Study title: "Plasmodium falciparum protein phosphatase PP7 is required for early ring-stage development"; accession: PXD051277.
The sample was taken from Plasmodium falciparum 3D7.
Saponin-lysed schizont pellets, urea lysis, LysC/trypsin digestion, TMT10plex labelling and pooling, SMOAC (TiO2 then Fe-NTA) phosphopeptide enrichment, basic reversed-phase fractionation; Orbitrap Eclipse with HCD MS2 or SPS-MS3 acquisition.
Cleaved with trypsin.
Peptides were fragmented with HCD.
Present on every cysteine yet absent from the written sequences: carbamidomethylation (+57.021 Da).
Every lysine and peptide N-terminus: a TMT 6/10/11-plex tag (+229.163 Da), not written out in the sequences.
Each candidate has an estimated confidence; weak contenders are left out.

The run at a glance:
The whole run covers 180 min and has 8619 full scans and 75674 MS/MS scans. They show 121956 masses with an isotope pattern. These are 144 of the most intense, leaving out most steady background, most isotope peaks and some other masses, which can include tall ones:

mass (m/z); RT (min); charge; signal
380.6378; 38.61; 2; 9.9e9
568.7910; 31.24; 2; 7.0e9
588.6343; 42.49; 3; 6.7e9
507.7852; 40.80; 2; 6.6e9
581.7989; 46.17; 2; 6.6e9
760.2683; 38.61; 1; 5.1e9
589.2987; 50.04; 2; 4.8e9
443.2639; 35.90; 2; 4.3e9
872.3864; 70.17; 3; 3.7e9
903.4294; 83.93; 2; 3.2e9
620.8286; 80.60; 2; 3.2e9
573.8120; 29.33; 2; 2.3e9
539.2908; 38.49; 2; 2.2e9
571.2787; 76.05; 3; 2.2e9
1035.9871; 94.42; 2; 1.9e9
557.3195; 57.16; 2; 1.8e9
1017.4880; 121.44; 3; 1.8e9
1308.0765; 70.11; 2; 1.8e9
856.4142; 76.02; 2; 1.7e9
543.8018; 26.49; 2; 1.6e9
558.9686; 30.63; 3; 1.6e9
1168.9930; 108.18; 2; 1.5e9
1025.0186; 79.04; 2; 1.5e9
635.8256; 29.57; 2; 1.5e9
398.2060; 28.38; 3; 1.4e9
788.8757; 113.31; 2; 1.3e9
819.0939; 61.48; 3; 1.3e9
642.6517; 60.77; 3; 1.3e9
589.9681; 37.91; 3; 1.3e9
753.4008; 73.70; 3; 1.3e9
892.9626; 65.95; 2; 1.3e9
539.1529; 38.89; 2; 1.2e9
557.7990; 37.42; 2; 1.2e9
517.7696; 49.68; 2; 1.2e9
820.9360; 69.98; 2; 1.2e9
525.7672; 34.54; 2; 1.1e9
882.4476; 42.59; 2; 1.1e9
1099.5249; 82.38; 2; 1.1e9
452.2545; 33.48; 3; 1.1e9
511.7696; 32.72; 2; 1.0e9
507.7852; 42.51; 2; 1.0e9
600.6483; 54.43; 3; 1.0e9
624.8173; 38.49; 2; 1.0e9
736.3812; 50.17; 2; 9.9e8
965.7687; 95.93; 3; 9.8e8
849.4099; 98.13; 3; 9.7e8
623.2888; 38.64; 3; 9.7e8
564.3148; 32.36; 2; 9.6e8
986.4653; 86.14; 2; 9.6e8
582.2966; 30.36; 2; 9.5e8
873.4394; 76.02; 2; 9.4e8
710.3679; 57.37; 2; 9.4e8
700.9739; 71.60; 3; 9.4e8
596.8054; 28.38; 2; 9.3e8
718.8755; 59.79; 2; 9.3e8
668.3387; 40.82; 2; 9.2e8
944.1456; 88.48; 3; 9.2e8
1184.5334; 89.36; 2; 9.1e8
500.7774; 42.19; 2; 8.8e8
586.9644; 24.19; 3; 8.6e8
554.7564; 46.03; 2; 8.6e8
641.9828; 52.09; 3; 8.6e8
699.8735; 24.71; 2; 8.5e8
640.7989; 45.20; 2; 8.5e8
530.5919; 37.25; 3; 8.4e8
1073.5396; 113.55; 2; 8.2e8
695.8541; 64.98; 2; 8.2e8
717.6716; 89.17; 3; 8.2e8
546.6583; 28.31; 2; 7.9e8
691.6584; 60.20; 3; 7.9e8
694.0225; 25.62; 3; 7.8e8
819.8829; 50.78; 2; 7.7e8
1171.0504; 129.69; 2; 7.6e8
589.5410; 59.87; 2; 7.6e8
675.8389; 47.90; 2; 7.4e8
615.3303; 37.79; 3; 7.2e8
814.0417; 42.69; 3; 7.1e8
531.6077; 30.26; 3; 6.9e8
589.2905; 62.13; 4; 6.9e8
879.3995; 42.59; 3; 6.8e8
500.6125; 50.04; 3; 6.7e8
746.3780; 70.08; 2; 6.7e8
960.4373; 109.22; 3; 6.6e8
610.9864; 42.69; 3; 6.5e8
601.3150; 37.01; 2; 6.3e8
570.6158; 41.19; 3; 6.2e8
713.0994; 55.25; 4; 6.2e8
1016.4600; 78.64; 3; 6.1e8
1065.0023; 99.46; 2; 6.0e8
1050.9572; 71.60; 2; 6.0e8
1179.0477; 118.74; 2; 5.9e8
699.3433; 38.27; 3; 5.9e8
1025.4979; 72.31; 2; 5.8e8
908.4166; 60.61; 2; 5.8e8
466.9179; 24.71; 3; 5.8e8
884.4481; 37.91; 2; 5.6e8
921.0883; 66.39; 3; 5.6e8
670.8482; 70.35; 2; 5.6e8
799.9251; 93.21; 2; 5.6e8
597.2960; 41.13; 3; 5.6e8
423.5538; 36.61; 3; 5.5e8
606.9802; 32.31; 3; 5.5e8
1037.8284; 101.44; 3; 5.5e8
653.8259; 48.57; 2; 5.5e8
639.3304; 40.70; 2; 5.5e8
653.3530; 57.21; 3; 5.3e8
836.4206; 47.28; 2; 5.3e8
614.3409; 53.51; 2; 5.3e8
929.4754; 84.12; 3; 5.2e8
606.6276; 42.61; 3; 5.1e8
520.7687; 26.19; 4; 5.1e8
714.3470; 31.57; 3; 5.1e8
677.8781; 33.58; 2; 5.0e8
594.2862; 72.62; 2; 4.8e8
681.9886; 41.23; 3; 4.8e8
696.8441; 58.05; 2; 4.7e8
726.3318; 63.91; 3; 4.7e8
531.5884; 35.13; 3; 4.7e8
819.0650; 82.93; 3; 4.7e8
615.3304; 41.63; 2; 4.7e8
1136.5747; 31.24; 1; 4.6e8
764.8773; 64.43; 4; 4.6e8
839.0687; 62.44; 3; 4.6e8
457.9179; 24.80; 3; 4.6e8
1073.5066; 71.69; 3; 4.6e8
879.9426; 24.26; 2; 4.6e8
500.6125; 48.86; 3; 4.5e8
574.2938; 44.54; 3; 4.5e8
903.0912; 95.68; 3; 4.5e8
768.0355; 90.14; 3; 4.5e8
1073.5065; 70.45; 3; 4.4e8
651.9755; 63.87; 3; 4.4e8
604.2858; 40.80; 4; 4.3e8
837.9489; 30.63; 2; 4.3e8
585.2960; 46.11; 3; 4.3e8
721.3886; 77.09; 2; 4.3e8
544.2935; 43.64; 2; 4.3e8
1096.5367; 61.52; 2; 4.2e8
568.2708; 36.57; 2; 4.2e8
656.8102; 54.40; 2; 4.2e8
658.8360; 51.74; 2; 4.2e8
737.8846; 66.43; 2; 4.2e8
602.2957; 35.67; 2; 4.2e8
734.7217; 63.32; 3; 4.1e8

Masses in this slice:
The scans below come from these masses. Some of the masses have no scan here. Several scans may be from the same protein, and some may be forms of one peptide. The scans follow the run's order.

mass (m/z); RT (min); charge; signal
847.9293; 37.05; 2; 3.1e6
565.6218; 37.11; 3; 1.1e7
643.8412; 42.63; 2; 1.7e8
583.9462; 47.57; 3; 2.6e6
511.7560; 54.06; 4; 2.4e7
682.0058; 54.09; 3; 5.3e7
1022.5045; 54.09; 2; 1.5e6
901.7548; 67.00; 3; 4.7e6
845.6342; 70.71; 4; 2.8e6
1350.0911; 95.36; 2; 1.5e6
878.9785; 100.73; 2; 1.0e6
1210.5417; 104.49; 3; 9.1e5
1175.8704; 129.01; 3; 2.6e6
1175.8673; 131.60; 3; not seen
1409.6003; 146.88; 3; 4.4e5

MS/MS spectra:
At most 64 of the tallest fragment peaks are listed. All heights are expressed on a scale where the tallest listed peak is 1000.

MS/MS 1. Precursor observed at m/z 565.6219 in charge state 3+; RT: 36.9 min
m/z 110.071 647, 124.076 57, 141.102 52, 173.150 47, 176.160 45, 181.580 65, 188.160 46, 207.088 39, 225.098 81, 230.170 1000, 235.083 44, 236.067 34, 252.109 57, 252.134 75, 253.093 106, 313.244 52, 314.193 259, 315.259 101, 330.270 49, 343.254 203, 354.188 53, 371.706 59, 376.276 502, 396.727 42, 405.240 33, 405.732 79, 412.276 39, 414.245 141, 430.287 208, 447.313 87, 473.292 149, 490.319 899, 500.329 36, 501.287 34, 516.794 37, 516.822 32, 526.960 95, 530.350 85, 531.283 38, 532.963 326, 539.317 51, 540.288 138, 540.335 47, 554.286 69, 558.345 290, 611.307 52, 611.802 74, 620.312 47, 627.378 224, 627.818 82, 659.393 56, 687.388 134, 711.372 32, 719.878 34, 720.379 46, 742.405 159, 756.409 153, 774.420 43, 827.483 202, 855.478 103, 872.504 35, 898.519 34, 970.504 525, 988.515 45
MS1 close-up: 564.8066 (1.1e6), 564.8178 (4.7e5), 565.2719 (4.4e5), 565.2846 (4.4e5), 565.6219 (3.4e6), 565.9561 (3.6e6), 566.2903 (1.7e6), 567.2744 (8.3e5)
Leading candidate: LSQES(ph)VDHNK (confident, 99%)
Assigned peaks:
tag ion	230.170
y_2	490.319
Imm-H	110.071
b_7-H3PO4	970.504
y_1	376.276
p-H3PO4 3+	532.963
b_3	558.345
y_3 2+	314.193
y_3	627.378
b_2	430.287
b_1	343.254
y_4	742.405
b_5-H3PO4	756.409
y_2-NH3	473.292
b_4	687.388
internal DH	253.093
b_6-H3PO4	855.478
a_1	315.259
a_3	530.350
y_9-H3PO4 2+	627.818
internal DH-CO	225.098
b_8-H3PO4 2+	554.286
y_4 2+	371.706
internal HN	252.109
a_4	659.393
b_9-H3PO4 2+	611.307
b_3-H2O	540.335
b_2-H2O	412.276

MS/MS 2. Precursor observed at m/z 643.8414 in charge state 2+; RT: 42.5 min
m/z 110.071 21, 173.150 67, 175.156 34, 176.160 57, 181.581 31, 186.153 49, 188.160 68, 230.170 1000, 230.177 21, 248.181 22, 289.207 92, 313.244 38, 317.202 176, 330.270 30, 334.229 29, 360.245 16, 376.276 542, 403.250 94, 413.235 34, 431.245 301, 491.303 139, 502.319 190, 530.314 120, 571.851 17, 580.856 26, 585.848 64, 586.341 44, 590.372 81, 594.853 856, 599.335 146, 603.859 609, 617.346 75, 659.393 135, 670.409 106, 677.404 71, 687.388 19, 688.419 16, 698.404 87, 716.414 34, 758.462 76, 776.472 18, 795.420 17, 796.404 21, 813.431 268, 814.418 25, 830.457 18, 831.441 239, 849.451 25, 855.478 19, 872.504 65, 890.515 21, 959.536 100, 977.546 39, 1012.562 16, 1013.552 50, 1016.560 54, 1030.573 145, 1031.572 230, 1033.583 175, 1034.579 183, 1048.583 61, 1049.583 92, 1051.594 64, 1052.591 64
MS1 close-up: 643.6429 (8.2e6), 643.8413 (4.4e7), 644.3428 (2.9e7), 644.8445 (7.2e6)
Leading candidate: SNVS(ph)VDK (confident, 99%)
Assigned peaks:
tag ion	230.170
p-H3PO4 2+	594.853
y_1	376.276
b_2	431.245
b_6-H3PO4	813.431
a_3	502.319
b_1	317.202
b_4-H3PO4	599.335
y_2	491.303
y_4-H3PO4	659.393
b_3	530.314
a_2	403.250
a_1	289.207
b_5-H3PO4	698.404
y_3	590.372
y_5-H3PO4	758.462
y_6-H3PO4	872.504
b_2-H2O	413.235

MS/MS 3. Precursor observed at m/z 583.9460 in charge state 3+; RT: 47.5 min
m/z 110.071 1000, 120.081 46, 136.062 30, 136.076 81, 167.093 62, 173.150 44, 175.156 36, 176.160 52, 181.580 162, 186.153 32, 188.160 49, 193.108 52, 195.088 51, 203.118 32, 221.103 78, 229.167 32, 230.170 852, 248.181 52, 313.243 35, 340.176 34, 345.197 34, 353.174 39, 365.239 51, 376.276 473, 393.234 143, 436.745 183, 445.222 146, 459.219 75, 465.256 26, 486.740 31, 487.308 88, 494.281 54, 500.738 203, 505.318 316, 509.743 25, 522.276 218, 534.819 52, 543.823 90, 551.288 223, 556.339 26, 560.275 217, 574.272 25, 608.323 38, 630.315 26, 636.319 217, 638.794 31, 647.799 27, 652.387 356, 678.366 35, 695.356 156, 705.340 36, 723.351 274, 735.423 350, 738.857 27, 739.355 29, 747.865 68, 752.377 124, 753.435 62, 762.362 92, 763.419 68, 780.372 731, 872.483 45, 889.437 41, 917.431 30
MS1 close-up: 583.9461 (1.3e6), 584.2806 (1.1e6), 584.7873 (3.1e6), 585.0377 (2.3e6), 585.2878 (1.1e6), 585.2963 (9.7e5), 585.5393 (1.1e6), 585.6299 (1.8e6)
Leading candidate: YENSGHT(ph)FEK (confident, 99%)
Assigned peaks:
Imm-H	110.071
tag ion	230.170
b_5	780.372
y_1	376.276
y_3	652.387
y_4-H3PO4	735.423
y_2	505.318
b_4	723.351
p-H3PO4 3+	551.288
b_2	522.276
b_3	636.319
b_7-H3PO4 2+	500.738
y_5-H3PO4 2+	436.745
a_4	695.356
b_1	393.234
a_5	752.377
b_5-H2O	762.362
y_2-H2O	487.308
Imm-Y	136.076
b_6 2+	459.219
internal GH-CO	167.093
a_2	494.281
internal GH	195.088
a_1	365.239
Imm-F	120.081
y_5-H3PO4	872.483
a_6	889.437
a_3	608.323
b_4-H2O	705.340
b_9-H3PO4 2+	638.794
b_6	917.431
y_9-H3PO4 2+	630.315
y_6-H3PO4 2+	465.256
b_8-H3PO4 2+	574.272

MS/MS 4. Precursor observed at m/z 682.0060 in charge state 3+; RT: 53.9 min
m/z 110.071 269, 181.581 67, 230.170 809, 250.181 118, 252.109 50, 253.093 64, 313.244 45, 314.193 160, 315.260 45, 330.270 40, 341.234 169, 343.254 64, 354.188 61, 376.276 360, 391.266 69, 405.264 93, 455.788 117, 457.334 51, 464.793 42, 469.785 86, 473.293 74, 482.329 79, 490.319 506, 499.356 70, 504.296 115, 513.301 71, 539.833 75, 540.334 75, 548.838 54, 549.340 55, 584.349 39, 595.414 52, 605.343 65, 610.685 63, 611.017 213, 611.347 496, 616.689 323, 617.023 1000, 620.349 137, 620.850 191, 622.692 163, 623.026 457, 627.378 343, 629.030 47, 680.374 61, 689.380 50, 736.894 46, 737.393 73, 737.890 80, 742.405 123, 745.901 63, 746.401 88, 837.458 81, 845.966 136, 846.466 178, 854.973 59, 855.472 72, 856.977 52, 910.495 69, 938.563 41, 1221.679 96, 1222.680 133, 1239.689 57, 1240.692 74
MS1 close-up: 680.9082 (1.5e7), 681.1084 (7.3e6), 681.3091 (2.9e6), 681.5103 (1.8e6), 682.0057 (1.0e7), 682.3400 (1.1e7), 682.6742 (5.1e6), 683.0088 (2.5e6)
Relative to scan 1, this peptide measures about 349.15 Da heavier. Shared peaks include scan 1's b_1, y_1, y_2, y_3, y_3 2+ and y_4.
Leading candidate: IRLS(ph)QES(ph)VDHNK (confident, 99%)
Assigned peaks:
tag ion	230.170
y_2	490.319
y_1	376.276
y_3	627.378
Imm-H	110.071
b_4-H3PO4 2+	341.234
y_3 2+	314.193
y_4	742.405
b_2 2+	250.181
b_5-H3PO4 2+	405.264
b_6-H3PO4 2+	469.785
b_2-NH3	482.329
y_2-NH3	473.293
b_2	499.356
y_6-H3PO4	910.495
b_1	343.254
b_3-NH3	595.414
a_1	315.260
b_6-H3PO4	938.563

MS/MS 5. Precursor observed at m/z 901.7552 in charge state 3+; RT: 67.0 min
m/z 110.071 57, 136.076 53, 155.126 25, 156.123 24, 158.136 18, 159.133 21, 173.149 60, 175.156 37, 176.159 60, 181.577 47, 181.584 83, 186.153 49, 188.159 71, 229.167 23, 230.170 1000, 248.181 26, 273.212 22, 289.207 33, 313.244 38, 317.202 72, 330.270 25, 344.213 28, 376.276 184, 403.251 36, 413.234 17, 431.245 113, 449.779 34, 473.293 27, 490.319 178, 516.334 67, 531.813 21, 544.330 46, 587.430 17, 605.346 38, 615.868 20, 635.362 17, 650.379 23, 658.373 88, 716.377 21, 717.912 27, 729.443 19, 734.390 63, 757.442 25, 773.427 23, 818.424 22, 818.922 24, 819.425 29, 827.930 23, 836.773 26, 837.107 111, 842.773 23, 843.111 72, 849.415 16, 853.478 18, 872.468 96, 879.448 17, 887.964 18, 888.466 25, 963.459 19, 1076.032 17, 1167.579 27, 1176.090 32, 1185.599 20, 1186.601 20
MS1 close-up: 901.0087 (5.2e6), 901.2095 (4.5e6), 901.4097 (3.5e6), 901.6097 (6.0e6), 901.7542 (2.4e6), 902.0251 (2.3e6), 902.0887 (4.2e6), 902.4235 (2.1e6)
Leading candidate: SNINVDKS(ph)Y(ph)TNDEDNK (unlikely, 35%); or SNINVDKS(ph)YT(ph)NDEDNK (unlikely, 35%); or SNINVDKSY(ph)T(ph)NDEDNK (unlikely, 25%)
Assigned peaks for the leading candidate:
tag ion	230.170
y_1	376.276
y_2	490.319
b_2	431.245
b_6	872.468
b_4	658.373
b_1	317.202
a_3	516.334
y_4	734.390
Imm-Y	136.076
b_3	544.330
y_3	605.346
a_2	403.251
a_1	289.207
y_2-NH3	473.293
b_5	757.442
y_4-H2O	716.377
a_5	729.443
y_6	963.459
b_2-H2O	413.234
y_5	849.415

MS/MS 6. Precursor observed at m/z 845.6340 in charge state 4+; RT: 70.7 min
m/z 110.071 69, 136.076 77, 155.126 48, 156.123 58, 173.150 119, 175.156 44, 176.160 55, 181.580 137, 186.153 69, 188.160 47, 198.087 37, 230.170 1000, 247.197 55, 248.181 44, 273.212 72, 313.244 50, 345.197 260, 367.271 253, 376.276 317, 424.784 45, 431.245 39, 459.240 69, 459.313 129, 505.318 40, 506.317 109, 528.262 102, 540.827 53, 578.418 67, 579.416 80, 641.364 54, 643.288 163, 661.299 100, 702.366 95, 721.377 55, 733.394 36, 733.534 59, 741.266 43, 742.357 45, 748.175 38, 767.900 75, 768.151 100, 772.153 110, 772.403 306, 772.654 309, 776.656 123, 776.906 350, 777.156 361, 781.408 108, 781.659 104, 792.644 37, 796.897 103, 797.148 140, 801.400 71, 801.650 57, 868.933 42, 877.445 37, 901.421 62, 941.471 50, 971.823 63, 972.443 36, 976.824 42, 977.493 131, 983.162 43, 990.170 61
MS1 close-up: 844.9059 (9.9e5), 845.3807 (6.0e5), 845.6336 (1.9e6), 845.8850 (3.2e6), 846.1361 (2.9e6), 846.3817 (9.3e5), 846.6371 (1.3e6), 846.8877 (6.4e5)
Leading candidate: DNS(ph)DVTEYKENS(ph)SNS(ph)YDKK (possible, 45%); or DNS(ph)DVTEY(ph)KENSSNS(ph)YDKK (unlikely, 15%); or DNS(ph)DVTEYKENS(ph)S(ph)NSYDKK (unlikely, 10%); or DNS(ph)DVT(ph)EYKENSSNS(ph)YDKK (unlikely, 5%)
Assigned peaks for the leading candidate:
tag ion	230.170
y_1	376.276
b_1	345.197
y_2 2+	367.271
b_4-H3PO4	643.288
y_4 2+	506.317
b_3-H3PO4	528.262
Imm-Y	136.076
b_2	459.240
y_2	733.534
y_7-H3PO4 2+	641.364
y_5-H3PO4 2+	540.827
b_5-H3PO4	742.357
y_3 2+	424.784
b_4	741.266
a_2	431.245
b_7-H3PO4	972.443

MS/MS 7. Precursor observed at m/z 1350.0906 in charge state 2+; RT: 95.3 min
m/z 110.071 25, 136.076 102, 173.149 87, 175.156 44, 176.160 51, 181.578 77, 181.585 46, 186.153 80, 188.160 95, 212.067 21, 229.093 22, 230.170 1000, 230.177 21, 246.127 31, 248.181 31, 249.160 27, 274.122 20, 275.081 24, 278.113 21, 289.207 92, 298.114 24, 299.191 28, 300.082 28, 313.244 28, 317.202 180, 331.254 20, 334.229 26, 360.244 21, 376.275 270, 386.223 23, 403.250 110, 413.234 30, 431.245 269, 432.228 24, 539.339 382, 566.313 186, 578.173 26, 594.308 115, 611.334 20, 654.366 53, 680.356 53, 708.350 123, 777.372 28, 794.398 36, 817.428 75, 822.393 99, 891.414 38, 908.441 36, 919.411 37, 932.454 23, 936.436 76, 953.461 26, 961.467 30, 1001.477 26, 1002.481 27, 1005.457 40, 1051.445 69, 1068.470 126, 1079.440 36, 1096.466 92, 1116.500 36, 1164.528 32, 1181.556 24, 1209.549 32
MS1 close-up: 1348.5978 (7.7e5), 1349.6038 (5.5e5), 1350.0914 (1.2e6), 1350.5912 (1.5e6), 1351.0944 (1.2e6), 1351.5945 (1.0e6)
Leading candidate: SNYNNNCIYIDS(ph)DYDYK (probable, 85%); or SNYNNNCIY(ph)IDSDYDYK (unlikely, 15%)
Assigned peaks for the leading candidate:
tag ion	230.170
y_2	539.339
y_1	376.275
b_2	431.245
a_3	566.313
b_1	317.202
a_7	1068.470
b_4	708.350
b_3	594.308
a_2	403.250
Imm-Y	136.076
b_5	822.393
a_1	289.207
b_7	1096.466
b_6	936.436
y_4	817.428
a_4	680.356
y_3	654.366
b_6-NH3	919.411
a_6	908.441
a_5	794.398
b_7-NH3	1079.440
y_7-H3PO4	1116.500
b_8	1209.549
internal CI-CO	246.127
b_2-H2O	413.234
y_6-H3PO4 isotope	1002.481
y_6-H3PO4	1001.477
internal NC	275.081
a_8	1181.556
y_5	932.454
internal NN	229.093
internal NY	278.113
internal CI	274.122

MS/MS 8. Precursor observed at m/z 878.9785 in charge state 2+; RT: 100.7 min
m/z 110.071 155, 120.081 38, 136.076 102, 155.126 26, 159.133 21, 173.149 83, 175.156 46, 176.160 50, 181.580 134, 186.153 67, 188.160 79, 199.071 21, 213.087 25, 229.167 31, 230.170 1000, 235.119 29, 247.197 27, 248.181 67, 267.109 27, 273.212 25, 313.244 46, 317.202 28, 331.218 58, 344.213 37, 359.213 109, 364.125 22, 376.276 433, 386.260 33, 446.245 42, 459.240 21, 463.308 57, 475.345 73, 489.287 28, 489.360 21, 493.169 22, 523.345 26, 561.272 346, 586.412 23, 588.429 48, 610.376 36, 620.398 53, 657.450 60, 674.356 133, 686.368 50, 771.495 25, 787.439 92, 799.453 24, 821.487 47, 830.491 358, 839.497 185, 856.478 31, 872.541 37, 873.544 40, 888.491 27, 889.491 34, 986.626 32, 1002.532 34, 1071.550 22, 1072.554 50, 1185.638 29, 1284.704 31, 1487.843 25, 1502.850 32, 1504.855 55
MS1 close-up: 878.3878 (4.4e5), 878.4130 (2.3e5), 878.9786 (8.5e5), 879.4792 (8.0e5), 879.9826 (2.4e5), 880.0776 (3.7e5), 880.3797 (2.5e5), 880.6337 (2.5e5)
Leading candidate: ESDLLTNS(ph)LVK (confident, 99%)
Assigned peaks:
tag ion	230.170
y_1	376.276
b_3	561.272
b_4	674.356
b_1	359.213
b_5	787.439
y_2	475.345
y_4-H3PO4	657.450
a_1	331.218
y_3	588.429
b_2	446.245
y_6-H3PO4 isotope	873.544
y_6-H3PO4	872.541
b_7	1002.532
b_6	888.491
y_5-H3PO4	771.495
b_8-H3PO4	1071.550

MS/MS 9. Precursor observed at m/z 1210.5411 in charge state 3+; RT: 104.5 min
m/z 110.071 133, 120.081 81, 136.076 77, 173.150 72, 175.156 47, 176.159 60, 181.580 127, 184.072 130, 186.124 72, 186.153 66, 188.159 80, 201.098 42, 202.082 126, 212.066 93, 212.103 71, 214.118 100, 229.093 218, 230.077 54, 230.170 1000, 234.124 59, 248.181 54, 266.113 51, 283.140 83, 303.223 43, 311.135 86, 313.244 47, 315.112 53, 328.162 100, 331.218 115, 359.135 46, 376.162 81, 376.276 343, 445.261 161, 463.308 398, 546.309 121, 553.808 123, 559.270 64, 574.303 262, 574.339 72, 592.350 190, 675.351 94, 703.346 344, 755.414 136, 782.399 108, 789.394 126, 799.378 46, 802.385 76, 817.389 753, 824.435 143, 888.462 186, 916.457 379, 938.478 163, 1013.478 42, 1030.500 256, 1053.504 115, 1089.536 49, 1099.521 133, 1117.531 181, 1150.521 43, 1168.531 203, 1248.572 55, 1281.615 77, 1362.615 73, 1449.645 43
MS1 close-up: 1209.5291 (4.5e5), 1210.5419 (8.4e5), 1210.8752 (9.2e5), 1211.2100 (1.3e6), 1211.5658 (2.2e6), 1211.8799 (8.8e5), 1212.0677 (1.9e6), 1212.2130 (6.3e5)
Leading candidate: TNEENVNSMNSVNNVNNFIDDNS(ph)YESK (confident, 99%)
Assigned peaks:
tag ion	230.170
b_5	817.389
y_2	463.308
b_6	916.457
b_4	703.346
y_1	376.276
b_3	574.303
b_7	1030.500
internal NN	229.093
y_8-H3PO4	1168.531
y_3	592.350
a_6	888.462
b_8	1117.531
y_6-H3PO4	938.478
b_2	445.261
y_5-H3PO4	824.435
y_4	755.414
b_8-H2O	1099.521
internal NS-H2O	184.072
internal NS	202.082
a_5	789.394
a_3	546.309
y_7-H3PO4	1053.504
b_1	331.218
internal NV	214.118
internal NVN	328.162
a_4	675.351
internal NNF	376.162
Imm-F	120.081
Imm-Y	136.076
y_9-H3PO4	1281.615
b_10	1362.615
internal NV-CO	186.124
y_3-H2O	574.339
b_9	1248.572
internal DN	230.077
a_8	1089.536
b_5-H2O	799.378
b_11	1449.645
a_1	303.223
b_7-NH3	1013.478
internal NN-CO	201.098

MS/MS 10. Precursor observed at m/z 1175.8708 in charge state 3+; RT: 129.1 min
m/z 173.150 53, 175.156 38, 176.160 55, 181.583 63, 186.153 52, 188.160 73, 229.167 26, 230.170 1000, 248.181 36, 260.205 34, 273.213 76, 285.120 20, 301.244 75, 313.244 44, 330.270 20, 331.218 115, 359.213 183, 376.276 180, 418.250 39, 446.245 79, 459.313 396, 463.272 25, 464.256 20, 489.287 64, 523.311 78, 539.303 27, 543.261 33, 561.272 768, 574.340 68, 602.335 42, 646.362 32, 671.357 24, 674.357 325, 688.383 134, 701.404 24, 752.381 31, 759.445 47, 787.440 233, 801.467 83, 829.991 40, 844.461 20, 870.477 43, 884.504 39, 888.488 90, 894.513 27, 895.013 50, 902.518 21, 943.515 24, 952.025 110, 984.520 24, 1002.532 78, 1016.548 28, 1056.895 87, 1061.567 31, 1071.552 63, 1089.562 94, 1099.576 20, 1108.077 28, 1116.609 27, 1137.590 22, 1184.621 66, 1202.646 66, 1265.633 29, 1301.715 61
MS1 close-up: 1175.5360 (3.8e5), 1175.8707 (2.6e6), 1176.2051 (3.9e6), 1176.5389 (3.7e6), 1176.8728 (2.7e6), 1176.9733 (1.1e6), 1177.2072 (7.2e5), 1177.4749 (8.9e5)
Compared with scan 8, the neutral mass is about 1768.65 Da heavier. Shared peaks include scan 8's b_1, b_2, b_3, b_4, b_5, b_6, b_7 and y_1.
Leading candidate: ESDLLTNSLVKEDES(ph)NS(ph)T(ph)INDM(ox)K (probable, 95%)
Assigned peaks:
tag ion	230.170
b_3	561.272
y_2-CH4SO	459.313
b_4	674.357
b_5	787.440
b_1	359.213
y_1	376.276
y_4-CH4SO	688.383
a_1	331.218
b_13 2+	952.025
b_8	1089.562
b_6	888.488
y_5-CH4SO	801.467
b_2	446.245
b_7	1002.532
y_2	523.311
y_3-CH4SO	574.340
b_9	1202.646
b_8-H2O	1071.552
b_10	1301.715
b_12 2+ isotope	895.013
a_5	759.445
b_6-H2O	870.477
internal KED	602.335
b_11 2+	829.991
a_2	418.250
b_3-H2O	543.261
a_4	646.362
a_8	1061.567
y_4	752.381
b_16-H3PO4 2+	1108.077
b_14 2+	1016.548
b_12 2+	894.513
b_7-H2O	984.520
internal VKED	701.404
b_13-NH3 2+	943.515

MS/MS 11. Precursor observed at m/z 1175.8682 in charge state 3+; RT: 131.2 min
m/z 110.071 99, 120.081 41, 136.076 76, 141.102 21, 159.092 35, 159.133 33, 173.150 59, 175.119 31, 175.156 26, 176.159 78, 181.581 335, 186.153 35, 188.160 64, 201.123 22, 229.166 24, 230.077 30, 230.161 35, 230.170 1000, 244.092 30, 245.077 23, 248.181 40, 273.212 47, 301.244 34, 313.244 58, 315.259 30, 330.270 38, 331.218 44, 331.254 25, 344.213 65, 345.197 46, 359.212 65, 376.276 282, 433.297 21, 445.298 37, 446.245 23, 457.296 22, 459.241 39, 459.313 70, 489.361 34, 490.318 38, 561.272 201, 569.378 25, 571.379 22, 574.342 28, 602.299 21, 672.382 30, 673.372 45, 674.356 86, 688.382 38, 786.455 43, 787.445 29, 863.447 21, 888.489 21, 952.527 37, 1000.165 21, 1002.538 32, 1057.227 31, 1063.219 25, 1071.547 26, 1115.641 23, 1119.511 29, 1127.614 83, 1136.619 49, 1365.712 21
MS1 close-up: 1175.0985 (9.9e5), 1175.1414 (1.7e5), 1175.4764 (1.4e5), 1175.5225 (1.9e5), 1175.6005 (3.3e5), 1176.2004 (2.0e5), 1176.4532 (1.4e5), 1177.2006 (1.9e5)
Leading candidate: ESDLLTNS(ph)LVKEDES(ph)NS(ph)TINDM(ox)K (unlikely, 25%); or ESDLLTNS(ph)LVKEDES(ph)NST(ph)INDM(ox)K (unlikely, 20%); or ESDLLTNS(ph)LVKEDESNS(ph)T(ph)INDM(ox)K (unlikely, 20%); or ESDLLTNSLVKEDES(ph)NS(ph)T(ph)INDM(ox)K (unlikely, 15%)
Assigned peaks for the leading candidate:
tag ion	230.170
y_1	376.276
b_3	561.272
b_4	674.356
y_2-CH4SO	459.313
b_1	359.212
a_1	331.218
y_4-CH4SO	688.382
b_7	1002.538
b_5	787.445
y_3-CH4SO	574.342
b_8-H3PO4	1071.547
b_2	446.245
b_6	888.489

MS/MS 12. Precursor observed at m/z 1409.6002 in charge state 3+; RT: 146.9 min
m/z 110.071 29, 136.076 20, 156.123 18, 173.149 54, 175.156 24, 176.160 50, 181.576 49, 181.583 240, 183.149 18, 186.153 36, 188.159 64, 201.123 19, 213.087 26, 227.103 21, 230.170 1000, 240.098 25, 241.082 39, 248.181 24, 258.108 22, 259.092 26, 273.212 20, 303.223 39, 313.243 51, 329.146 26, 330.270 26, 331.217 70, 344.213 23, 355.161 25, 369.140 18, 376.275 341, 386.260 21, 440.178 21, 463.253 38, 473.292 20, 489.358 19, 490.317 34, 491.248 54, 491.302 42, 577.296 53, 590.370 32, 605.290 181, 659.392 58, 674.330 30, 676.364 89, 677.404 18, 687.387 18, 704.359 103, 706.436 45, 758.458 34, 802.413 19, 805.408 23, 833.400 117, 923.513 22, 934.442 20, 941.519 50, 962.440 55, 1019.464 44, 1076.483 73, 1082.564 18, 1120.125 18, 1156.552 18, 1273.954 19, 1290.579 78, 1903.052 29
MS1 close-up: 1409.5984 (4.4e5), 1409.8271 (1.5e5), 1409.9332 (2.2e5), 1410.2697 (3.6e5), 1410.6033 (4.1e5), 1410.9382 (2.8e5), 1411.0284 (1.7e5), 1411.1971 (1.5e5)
Leading candidate: TCNVEEGGVDITEDQS(ph)YMS(ph)DLKS(ph)NVS(ph)VDK (unlikely, 15%); or TCNVEEGGVDIT(ph)EDQSYMS(ph)DLKS(ph)NVS(ph)VDK (unlikely, 10%); or TCNVEEGGVDITEDQSY(ph)MS(ph)DLKS(ph)NVS(ph)VDK (unlikely, 10%); or TCNVEEGGVDIT(ph)EDQS(ph)YMSDLKS(ph)NVS(ph)VDK (unlikely, 10%)
Assigned peaks for the leading candidate:
tag ion	230.170
y_1	376.275
b_3	605.290
b_5	833.400
b_4	704.359
a_4	676.364
b_10	1290.579
b_8	1076.483
b_1	331.217
y_4-H3PO4	659.392
b_6	962.440
b_2	491.248
a_3	577.296
b_7	1019.464
y_2	491.302
a_1	303.223
a_2	463.253
y_5-H3PO4	758.458
y_3	590.370
internal GGVD	329.146
a_5	805.408
a_6	934.442
y_2-H2O	473.292
Imm-Y	136.076

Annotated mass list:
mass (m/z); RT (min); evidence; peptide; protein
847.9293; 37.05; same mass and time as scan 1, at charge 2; LSQES(ph)VDHNK; Actin-related protein, putative (Q8IBQ9)
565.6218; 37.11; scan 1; LSQES(ph)VDHNK; Actin-related protein, putative (Q8IBQ9)
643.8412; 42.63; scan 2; SNVS(ph)VDK; Actin-related protein, putative (Q8IBQ9)
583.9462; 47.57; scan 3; YENSGHT(ph)FEK; Actin-related protein, putative (Q8IBQ9)
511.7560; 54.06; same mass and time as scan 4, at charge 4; IRLS(ph)QES(ph)VDHNK; Actin-related protein, putative (Q8IBQ9)
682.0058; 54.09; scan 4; IRLS(ph)QES(ph)VDHNK; Actin-related protein, putative (Q8IBQ9)
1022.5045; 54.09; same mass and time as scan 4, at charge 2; IRLS(ph)QES(ph)VDHNK; Actin-related protein, putative (Q8IBQ9)
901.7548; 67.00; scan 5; SNINVDKS(ph)Y(ph)TNDEDNK (site uncertain); Actin-related protein, putative (Q8IBQ9)
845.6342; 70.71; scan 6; DNS(ph)DVTEYKENS(ph)SNS(ph)YDKK (only a guess); Actin-related protein, putative (Q8IBQ9), if the peptide is right
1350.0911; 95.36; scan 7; SNYNNNCIYIDS(ph)DYDYK (site uncertain); Actin-related protein, putative (Q8IBQ9)
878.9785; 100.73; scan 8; ESDLLTNS(ph)LVK; Actin-related protein, putative (Q8IBQ9)
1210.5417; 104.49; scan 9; TNEENVNSMNSVNNVNNFIDDNS(ph)YESK; Actin-related protein, putative (Q8IBQ9)
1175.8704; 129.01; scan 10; ESDLLTNSLVKEDES(ph)NS(ph)T(ph)INDM(ox)K; Actin-related protein, putative (Q8IBQ9)
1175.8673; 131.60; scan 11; ESDLLTNS(ph)LVKEDES(ph)NS(ph)TINDM(ox)K (site uncertain); Actin-related protein, putative (Q8IBQ9)
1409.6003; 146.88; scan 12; TCNVEEGGVDITEDQS(ph)YMS(ph)DLKS(ph)NVS(ph)VDK (only a guess); Actin-related protein, putative (Q8IBQ9), if the peptide is right

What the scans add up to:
- Scans 1, 2, 3, 4, 5, 7, 8, 9, 10 and 11: 9 peptides of Actin-related protein, putative (PF3D7_0719300, Q8IBQ9). These scans cover residues 228-254, 256-267, 298-307, 616-638, 717-723, 730-745 and 850-866 of its 1032 residues. Scans 6 and 12 may belong here too.